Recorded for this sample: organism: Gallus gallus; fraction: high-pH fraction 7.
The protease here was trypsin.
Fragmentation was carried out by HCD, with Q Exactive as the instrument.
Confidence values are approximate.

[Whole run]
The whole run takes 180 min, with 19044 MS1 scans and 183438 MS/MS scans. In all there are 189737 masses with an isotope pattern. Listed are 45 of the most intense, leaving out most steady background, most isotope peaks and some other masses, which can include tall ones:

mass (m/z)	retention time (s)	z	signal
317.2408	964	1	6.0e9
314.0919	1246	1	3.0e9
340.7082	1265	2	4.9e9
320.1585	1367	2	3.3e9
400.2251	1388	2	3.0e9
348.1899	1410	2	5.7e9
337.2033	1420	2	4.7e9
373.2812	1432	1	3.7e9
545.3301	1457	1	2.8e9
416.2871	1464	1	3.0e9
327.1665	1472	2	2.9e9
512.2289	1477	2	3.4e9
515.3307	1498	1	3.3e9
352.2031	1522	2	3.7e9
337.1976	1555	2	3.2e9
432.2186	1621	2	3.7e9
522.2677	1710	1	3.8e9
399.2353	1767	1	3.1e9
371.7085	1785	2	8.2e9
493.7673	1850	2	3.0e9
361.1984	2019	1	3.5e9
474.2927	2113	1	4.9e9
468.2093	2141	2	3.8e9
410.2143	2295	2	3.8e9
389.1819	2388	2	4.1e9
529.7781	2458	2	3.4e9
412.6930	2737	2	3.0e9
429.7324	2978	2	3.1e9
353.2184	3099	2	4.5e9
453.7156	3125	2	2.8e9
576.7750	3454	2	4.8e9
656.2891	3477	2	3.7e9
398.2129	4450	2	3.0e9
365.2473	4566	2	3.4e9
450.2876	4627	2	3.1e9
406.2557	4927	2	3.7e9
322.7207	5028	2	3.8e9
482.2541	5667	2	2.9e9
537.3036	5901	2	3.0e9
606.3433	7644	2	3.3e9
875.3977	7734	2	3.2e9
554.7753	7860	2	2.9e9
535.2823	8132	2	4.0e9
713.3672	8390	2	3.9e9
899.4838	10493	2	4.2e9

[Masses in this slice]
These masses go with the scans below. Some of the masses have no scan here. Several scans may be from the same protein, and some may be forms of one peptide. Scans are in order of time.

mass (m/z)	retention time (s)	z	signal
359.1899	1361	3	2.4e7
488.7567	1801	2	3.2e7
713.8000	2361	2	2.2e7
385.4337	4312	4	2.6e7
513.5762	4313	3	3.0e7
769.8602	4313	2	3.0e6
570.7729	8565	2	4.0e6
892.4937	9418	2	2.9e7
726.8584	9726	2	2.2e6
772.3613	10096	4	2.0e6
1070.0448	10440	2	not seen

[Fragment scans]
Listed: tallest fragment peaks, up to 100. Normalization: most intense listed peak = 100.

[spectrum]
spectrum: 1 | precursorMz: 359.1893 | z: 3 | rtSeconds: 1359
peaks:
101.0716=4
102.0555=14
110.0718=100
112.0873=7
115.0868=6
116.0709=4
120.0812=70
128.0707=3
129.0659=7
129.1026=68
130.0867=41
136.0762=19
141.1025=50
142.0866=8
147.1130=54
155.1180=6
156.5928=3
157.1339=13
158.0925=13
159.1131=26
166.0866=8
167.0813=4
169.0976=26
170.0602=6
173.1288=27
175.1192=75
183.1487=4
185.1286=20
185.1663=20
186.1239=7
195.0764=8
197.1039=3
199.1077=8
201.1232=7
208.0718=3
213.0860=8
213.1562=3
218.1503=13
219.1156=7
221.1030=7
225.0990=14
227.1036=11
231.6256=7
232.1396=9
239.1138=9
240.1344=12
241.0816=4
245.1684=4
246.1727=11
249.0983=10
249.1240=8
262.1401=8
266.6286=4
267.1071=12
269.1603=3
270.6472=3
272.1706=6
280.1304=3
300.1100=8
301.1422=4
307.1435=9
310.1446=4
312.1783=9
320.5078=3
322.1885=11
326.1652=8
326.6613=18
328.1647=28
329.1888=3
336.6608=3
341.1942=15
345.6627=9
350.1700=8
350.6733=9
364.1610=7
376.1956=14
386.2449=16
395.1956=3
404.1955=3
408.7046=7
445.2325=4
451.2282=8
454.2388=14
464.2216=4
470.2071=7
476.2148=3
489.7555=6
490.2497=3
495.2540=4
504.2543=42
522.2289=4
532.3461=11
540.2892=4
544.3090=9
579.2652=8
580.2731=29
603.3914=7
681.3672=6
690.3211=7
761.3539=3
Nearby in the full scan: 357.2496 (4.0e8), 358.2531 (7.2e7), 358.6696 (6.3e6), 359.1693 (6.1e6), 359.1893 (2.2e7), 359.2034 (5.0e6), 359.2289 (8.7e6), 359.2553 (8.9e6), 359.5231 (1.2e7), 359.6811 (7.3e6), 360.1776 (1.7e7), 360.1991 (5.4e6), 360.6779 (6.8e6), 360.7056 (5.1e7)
Best candidate: PAPEHSAPAAK, probability 0.99
Ion assignments:
- 102.06: imm(E)
- 110.07: imm(H)
- 129.10: y1-H2O
- 130.09: y1-NH3
- 141.10: a2
- 147.11: y1
- 169.10: b2
- 201.12: y2-NH3
- 218.15: y2
- 240.13: internal APA
- 266.63: b5(2+)
- 301.14: b6-H2O(2+)
- 310.14: b6(2+)
- 336.66: b7-H2O(2+)
- 341.19: y7(2+)
- 345.66: b7(2+)
- 364.16: internal PEH
- 386.24: y4
- 395.20: b4
- 445.23: y9-H2O(2+)
- 454.24: y9(2+)
- 489.76: y10(2+)
- 522.23: internal PEHSA
- 544.31: y6
- 681.37: y7
- 690.32: b7

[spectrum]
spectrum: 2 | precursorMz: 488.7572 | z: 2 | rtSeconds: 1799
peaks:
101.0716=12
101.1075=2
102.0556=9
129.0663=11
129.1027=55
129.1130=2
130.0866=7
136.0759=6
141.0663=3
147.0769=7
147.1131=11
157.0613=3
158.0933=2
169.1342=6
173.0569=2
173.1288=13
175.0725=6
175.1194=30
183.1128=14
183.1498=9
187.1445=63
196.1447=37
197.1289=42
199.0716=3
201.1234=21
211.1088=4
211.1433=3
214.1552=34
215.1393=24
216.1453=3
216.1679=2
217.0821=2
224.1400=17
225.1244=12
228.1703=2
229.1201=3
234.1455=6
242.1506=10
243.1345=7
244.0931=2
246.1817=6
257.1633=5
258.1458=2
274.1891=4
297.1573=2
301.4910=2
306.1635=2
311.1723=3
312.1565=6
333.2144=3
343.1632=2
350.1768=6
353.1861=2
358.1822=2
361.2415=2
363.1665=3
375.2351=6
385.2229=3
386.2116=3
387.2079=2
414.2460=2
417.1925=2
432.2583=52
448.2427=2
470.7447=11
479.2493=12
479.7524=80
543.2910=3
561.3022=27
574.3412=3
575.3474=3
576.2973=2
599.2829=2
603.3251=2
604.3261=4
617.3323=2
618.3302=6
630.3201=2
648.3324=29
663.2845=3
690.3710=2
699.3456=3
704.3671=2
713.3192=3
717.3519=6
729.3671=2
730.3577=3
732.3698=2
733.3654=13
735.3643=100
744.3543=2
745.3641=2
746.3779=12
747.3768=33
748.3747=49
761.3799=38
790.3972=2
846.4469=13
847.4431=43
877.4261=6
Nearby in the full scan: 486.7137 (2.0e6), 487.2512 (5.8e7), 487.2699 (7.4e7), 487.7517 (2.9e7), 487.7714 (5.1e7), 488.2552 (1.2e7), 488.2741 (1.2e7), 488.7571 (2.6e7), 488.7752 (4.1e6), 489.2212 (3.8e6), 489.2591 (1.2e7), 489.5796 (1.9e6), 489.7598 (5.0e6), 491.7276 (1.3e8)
Best candidate: QLSSEGTVR, probability 0.99
Ion assignments:
- 101.07: a1
- 102.06: imm(E)
- 129.11: imm(R)
- 158.09: y1-NH3
- 175.12: y1
- 214.16: a2
- 224.14: b2-H2O
- 225.12: b2-NH3
- 242.15: b2
- 257.16: y2-NH3
- 258.15: internal GTV
- 274.19: y2
- 311.17: b3-H2O
- 312.16: b3-NH3
- 375.24: y3
- 414.25: y4-H2O
- 432.26: y4
- 479.75: precursor-H2O(2+)
- 543.29: y5-H2O
- 561.30: y5
- 630.32: y6-H2O
- 648.33: y6
- 717.35: y7-H2O
- 735.36: y7

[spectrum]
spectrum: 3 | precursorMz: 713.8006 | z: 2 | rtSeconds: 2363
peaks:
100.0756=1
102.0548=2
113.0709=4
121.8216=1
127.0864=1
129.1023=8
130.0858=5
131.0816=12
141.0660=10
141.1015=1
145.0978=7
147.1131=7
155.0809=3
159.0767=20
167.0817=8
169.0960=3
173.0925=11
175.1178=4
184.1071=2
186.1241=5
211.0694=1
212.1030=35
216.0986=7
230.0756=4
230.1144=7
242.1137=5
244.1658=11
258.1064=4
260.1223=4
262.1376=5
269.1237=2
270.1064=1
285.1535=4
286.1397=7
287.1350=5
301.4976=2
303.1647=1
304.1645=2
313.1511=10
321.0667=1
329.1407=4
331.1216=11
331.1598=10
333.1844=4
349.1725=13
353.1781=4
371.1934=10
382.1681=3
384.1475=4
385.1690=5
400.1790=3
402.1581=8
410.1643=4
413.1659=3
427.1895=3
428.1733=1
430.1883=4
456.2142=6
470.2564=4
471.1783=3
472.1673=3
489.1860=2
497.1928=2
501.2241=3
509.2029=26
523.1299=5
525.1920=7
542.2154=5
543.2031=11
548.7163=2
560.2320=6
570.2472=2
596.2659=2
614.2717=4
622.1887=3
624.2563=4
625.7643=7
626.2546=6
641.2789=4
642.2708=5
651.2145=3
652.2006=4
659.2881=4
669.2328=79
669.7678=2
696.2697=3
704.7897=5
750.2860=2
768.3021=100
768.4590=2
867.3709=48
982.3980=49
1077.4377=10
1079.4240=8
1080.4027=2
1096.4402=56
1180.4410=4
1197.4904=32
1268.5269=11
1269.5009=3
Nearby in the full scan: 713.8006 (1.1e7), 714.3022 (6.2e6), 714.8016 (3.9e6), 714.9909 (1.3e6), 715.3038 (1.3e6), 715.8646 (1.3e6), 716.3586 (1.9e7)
Best candidate: ASATNDVVC(cam)C(cam)SDK, probability 0.99
Ion assignments:
- 129.10: y1-H2O
- 130.09: y1-NH3
- 131.08: a2
- 141.07: b2-H2O
- 145.10: internal AT-CO
- 147.11: y1
- 155.08: internal AT-H2O
- 159.08: b2
- 173.09: internal AT
- 212.10: b3-H2O
- 216.10: internal TN
- 230.08: internal ND
- 230.11: b3
- 242.11: internal SAT-H2O
- 260.12: internal SAT
- 262.14: y2
- 269.12: internal ATN-H2O
- 287.14: internal ATN
- 303.16: a4
- 313.15: b4-H2O
- 321.07: internal C(cam)C(cam)
- 331.16: b4
- 349.17: y3
- 427.19: b5-H2O
- 428.17: b5-NH3
- 509.20: y4
- 523.13: internal C(cam)C(cam)SD
- 542.22: b6-H2O
- 543.20: b6-NH3
- 560.23: b6
- 625.76: y11-H2O(2+)
- 626.25: y11-NH3(2+)
- 642.27: b7-NH3
- 652.20: y5-NH3
- 669.23: y5
- 669.77: y12-NH3(2+)
- 704.79: precursor-H2O(2+)
- 750.29: y6-H2O
- 768.30: y6
- 867.37: y7
- 982.40: y8
- 1079.42: y9-NH3
- 1096.44: y9
- 1197.49: y10
- 1268.53: y11

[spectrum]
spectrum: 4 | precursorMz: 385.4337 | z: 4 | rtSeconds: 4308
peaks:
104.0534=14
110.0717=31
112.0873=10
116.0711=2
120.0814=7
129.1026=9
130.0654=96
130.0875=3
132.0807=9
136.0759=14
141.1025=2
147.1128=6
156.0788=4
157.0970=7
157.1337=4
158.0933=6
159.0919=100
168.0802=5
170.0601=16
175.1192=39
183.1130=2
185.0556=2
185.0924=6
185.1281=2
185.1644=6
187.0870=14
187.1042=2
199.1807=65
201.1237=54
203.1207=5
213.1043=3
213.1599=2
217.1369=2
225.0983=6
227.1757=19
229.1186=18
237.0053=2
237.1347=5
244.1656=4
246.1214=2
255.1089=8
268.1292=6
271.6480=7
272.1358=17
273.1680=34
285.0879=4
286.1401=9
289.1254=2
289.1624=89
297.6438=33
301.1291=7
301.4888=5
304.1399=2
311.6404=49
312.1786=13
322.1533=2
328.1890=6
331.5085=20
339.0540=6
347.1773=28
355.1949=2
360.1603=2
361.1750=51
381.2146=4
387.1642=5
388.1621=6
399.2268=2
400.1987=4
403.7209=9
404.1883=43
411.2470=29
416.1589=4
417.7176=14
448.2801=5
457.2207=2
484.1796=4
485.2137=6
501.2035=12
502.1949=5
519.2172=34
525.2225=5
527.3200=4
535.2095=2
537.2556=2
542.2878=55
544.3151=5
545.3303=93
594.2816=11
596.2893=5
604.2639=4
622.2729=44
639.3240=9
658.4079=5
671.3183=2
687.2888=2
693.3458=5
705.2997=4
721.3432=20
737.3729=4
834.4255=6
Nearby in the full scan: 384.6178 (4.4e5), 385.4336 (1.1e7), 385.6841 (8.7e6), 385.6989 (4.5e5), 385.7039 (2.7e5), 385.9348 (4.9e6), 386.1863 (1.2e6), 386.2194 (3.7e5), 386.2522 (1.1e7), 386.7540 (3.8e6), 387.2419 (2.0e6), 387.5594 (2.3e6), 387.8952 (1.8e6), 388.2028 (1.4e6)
Best candidate: PSHYHVLWDDNR, probability 0.99
Ion assignments:
- 110.07: imm(H)
- 112.09: imm(R-NH3)
- 136.08: imm(Y)
- 157.10: a2
- 158.09: y1-NH3
- 159.09: imm(W)
- 175.12: y1
- 185.09: b2
- 185.16: internal VL-CO
- 213.16: internal VL
- 225.10: internal SH
- 237.13: internal HV
- 272.14: y2-NH3
- 289.16: y2
- 301.13: internal HY
- 304.14: b3-H2O
- 311.64: b5(2+)
- 322.15: b3
- 361.18: b6(2+)
- 387.16: y3-NH3
- 388.16: internal SHY
- 400.20: internal YHV
- 404.19: y3
- 417.72: b7(2+)
- 457.22: a4
- 485.21: b4
- 501.20: y4-H2O
- 502.19: y4-NH3
- 519.22: y4
- 525.22: internal SHYH
- 537.26: internal HYHV
- 594.28: a5
- 604.26: b5-H2O
- 622.27: b5
- 687.29: y5-H2O
- 693.35: a6
- 705.30: y5
- 721.34: b6
- 834.43: b7

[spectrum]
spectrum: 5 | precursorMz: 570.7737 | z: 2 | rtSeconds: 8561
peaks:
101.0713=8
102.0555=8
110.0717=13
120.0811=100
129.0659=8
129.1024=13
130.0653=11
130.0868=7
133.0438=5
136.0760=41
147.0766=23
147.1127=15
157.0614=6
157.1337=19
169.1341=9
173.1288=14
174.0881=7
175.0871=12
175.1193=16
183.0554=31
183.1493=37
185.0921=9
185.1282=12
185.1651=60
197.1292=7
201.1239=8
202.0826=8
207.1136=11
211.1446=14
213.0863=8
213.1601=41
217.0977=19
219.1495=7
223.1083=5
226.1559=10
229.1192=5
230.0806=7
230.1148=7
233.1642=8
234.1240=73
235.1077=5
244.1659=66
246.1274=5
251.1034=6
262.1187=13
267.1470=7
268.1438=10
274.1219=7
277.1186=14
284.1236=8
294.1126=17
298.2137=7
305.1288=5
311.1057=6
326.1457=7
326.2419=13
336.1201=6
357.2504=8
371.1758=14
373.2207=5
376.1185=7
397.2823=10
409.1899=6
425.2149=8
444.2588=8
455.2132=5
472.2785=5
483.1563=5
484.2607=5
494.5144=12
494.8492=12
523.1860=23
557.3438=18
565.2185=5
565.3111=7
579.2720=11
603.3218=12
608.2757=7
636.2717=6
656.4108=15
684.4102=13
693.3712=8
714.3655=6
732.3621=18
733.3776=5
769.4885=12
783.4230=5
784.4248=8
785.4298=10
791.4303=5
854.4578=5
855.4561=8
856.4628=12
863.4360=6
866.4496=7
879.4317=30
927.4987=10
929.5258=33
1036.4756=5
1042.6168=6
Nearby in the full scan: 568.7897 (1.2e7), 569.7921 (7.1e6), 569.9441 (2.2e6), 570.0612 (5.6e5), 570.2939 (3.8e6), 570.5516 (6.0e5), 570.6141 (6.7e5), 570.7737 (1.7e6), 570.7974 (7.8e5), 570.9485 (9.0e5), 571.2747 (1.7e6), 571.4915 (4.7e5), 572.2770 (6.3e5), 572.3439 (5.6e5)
Best candidate: NFFEMDIPK, probability 0.99
Ion assignments:
- 102.06: imm(E)
- 120.08: imm(F)
- 129.10: y1-H2O
- 130.09: y1-NH3
- 147.11: y1
- 226.16: y2-H2O
- 234.12: a2
- 244.17: y2
- 262.12: b2
- 357.25: y3
- 376.12: internal EMD
- 409.19: b3
- 472.28: y4
- 523.19: internal FEMD
- 603.32: y5
- 732.36: y6
- 879.43: y7

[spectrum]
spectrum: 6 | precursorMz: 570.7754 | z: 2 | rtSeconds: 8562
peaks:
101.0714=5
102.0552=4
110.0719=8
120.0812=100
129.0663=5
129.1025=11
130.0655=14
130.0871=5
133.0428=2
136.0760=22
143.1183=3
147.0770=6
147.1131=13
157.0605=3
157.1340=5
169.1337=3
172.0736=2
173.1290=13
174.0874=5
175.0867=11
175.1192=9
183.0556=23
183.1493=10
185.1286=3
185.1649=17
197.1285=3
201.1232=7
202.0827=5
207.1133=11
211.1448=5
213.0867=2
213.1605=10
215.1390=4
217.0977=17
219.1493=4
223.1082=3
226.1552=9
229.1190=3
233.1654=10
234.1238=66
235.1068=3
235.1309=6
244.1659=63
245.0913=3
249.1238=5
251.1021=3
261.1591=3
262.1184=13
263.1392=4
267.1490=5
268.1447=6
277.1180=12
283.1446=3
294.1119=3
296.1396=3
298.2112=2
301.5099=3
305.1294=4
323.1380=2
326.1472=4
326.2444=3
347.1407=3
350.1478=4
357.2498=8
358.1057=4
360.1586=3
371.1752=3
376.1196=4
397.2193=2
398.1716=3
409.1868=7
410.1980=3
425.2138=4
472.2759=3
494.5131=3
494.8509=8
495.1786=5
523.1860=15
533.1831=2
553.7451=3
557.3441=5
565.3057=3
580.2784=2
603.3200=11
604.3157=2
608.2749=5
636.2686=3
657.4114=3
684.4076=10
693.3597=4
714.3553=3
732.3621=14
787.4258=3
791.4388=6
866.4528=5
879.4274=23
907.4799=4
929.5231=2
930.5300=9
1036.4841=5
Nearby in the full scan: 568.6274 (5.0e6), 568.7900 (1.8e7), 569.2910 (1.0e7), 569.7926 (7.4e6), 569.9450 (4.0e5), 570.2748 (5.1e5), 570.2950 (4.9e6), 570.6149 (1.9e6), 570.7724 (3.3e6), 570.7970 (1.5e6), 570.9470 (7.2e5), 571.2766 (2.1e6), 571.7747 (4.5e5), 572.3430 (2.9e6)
The same precursor as scan 5 and at about the same time. Recurring here: scan 5's b3, y1, y2, y3, y4, y5, y6 and y7.
Best candidate: NFFEMDIPK, probability 0.99
Ion assignments:
- 102.06: imm(E)
- 120.08: imm(F)
- 129.10: y1-H2O
- 130.09: y1-NH3
- 147.11: y1
- 183.15: internal IP-CO
- 201.12: internal DI-CO
- 211.14: internal IP
- 226.16: y2-H2O
- 229.12: internal DI
- 234.12: a2
- 244.17: y2
- 245.09: b2-NH3
- 249.12: internal FE-CO
- 262.12: b2
- 277.12: internal FE
- 357.25: y3
- 358.11: internal EMD-H2O
- 360.16: internal MDI
- 376.12: internal EMD
- 409.19: b3
- 472.28: y4
- 523.19: internal FEMD
- 603.32: y5
- 714.36: y6-H2O
- 732.36: y6
- 879.43: y7

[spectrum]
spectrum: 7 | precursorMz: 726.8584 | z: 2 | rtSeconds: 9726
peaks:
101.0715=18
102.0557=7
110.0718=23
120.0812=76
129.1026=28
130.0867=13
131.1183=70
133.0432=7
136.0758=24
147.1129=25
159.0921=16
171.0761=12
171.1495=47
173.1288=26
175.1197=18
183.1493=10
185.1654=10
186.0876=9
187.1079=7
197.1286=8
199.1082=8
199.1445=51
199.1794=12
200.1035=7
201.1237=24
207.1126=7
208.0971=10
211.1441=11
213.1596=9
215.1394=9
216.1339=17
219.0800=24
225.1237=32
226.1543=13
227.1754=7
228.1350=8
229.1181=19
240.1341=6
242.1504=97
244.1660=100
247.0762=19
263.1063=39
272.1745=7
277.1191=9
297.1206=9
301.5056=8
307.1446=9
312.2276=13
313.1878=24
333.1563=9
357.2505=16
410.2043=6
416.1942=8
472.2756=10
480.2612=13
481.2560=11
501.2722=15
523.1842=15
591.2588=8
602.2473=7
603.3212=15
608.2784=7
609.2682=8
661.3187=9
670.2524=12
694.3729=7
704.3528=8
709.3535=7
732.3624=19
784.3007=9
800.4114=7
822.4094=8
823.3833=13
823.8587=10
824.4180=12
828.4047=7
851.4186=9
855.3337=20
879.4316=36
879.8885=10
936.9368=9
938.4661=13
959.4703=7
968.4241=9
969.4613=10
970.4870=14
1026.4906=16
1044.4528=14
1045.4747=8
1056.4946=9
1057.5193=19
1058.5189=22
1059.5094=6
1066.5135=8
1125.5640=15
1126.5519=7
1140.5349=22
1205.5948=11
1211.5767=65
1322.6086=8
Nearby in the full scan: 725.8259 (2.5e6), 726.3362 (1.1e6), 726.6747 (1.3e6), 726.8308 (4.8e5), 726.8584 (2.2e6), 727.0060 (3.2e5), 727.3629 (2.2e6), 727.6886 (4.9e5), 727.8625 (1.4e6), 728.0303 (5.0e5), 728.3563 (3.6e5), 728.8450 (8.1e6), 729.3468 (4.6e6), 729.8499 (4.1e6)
Relative to scan 6, the neutral mass is about 312.17 Da heavier. Shared peaks include scan 6's y1, y2, y3, y4, y5, y6 and y7.
Best candidate: LQANFFEMDIPK, probability 0.90
Ion assignments:
- 101.07: imm(Q)
- 102.06: imm(E)
- 120.08: imm(F)
- 129.10: y1-H2O
- 130.09: y1-NH3
- 147.11: y1
- 225.12: b2-NH3
- 226.15: y2-H2O
- 242.15: b2
- 244.17: y2
- 313.19: b3
- 333.16: internal ANF
- 357.25: y3
- 410.20: b4-NH3
- 472.28: y4
- 523.18: internal FEMD
- 603.32: y5
- 661.32: y11-H2O(2+)
- 732.36: y6
- 879.43: y7
- 1026.49: y8
- 1140.53: y9
- 1211.58: y10
- 1322.61: y11-NH3

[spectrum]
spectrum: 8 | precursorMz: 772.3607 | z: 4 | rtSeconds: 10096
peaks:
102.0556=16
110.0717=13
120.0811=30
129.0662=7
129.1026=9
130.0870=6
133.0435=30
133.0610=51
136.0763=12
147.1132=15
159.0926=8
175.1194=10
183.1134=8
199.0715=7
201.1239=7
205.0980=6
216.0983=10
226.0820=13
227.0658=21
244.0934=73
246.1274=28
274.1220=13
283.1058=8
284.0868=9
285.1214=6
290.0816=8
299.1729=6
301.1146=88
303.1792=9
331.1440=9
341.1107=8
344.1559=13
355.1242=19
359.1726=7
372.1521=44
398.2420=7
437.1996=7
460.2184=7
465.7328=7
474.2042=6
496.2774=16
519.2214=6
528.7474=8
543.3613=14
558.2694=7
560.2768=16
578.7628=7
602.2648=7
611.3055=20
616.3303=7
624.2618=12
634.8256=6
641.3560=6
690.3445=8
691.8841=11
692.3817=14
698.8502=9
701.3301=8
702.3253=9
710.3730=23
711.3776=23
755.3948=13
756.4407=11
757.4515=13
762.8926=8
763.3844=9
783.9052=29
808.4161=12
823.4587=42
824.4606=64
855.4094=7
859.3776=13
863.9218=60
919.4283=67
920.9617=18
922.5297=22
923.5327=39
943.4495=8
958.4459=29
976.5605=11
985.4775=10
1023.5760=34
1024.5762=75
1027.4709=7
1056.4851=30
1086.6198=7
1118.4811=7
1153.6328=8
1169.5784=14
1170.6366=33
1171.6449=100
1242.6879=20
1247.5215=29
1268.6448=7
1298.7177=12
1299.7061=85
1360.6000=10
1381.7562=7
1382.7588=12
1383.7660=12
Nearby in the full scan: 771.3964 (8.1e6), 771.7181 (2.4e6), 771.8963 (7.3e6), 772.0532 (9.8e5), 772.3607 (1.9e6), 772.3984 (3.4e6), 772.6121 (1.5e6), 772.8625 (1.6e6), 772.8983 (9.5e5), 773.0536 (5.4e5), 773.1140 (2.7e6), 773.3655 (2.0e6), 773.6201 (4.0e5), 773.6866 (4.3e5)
Best candidate: C(cam)LYLHGDVC(cam)EIC(cam)GLQVLHPFDQEQR, probability 0.99
Ion assignments:
- 102.06: imm(E)
- 110.07: imm(H)
- 120.08: imm(F)
- 133.04: a1
- 136.08: imm(Y)
- 175.12: y1
- 246.13: a2
- 274.12: b2
- 299.17: internal GLQ
- 303.18: y2
- 331.14: internal IC(cam)G
- 398.24: internal GLQV
- 460.22: y7(2+)
- 528.75: y8(2+)
- 560.28: y4
- 624.26: b10(2+)
- 634.83: y10(2+)
- 690.34: y11-NH3(2+)
- 698.85: y11(2+)
- 755.39: y12(2+)
- 783.91: y13(2+)
- 855.41: y14-NH3(2+)
- 859.38: b7
- 863.92: y14(2+)
- 919.43: y7
- 958.45: b8
- 1056.49: y8
- 1118.48: b9
- 1169.58: y9
- 1247.52: b10
- 1268.64: y10
- 1360.60: b11
Probable co-eluting peptide: DQGAFTVLVDSYVK (2+, m/z 771.40): y1 147.11, b2 244.09, b3 301.11, b4 372.15, y4 496.28, b5 519.22, y5 611.31, y6 710.37, y7 823.46, y8 922.53, y9 1023.58, y10 1170.64

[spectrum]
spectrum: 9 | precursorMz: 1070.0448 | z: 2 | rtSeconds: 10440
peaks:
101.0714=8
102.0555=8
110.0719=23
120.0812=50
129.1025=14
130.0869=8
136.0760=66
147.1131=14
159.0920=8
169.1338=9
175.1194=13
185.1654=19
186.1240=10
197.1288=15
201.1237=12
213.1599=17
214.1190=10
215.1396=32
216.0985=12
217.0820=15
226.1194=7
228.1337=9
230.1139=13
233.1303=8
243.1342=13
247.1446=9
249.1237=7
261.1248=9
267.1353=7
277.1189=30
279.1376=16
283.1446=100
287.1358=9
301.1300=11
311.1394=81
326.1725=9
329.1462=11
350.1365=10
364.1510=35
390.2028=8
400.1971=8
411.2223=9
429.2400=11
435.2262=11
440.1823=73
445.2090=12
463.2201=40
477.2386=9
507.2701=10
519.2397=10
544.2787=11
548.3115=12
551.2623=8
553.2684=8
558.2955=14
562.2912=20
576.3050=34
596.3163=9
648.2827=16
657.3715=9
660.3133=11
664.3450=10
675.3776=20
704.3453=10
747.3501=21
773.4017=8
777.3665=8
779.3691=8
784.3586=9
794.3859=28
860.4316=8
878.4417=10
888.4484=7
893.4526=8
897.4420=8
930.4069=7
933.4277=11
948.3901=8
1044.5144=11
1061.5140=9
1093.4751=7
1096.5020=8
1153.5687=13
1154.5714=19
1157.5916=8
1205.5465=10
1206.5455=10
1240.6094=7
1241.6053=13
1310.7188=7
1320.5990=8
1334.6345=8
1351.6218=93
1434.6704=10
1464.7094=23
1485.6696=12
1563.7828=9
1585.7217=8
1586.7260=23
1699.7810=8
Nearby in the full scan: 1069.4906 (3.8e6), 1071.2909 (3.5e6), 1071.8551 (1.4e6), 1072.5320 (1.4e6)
Best candidate: VISEFVIPSAYWVEDQEK, probability 0.90
Ion assignments:
- 101.07: imm(Q)
- 102.06: imm(E)
- 120.08: imm(F)
- 129.10: y1-H2O
- 130.09: y1-NH3
- 136.08: imm(Y)
- 147.11: y1
- 159.09: imm(W)
- 185.17: a2
- 213.16: b2
- 364.15: internal SEF
- 411.22: b4-H2O
- 429.24: b4
- 463.22: internal SEFV
- 477.24: internal ISEF
- 519.24: y4
- 548.31: a5
- 558.30: b5-H2O
- 576.31: b5
- 648.28: y5
- 657.37: b6-H2O
- 675.38: b6
- 704.35: internal PSAYWV
- 747.35: y6
- 933.43: y7
- 1061.51: precursor-NH3(2+)
- 1096.50: y8
- 1351.62: y11
- 1464.71: y12
- 1563.78: y13

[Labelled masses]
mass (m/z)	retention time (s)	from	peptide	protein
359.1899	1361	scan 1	PAPEHSAPAAK	MKRN2
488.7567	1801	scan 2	QLSSEGTVR	MKRN2
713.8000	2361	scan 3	ASATNDVVC(cam)C(cam)SDK	MKRN2
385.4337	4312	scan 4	PSHYHVLWDDNR	AGO2
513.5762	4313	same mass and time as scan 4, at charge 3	PSHYHVLWDDNR	AGO2
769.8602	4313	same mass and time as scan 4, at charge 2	PSHYHVLWDDNR	AGO2
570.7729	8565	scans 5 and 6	NFFEMDIPK	AGO2
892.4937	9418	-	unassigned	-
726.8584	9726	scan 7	LQANFFEMDIPK	AGO2
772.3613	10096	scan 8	C(cam)LYLHGDVC(cam)EIC(cam)GLQVLHPFDQEQR	MKRN2
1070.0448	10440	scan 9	VISEFVIPSAYWVEDQEK	MKRN2

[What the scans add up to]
- Scans 1, 2, 3, 8 and 9: 5 peptides of E3 ubiquitin-protein ligase makorin-2 (MKRN2, A0A8V1AIA6). These scans cover residues 82-92, 123-135, 184-208, 292-309 and 362-370 of its 417 residues.
- Scans 4, 5, 6 and 7: 3 peptides of Protein argonaute-2 (AGO2, Q9UKV8, Homo sapiens). These scans cover residues 40-51 and 762-773 of its 859 residues.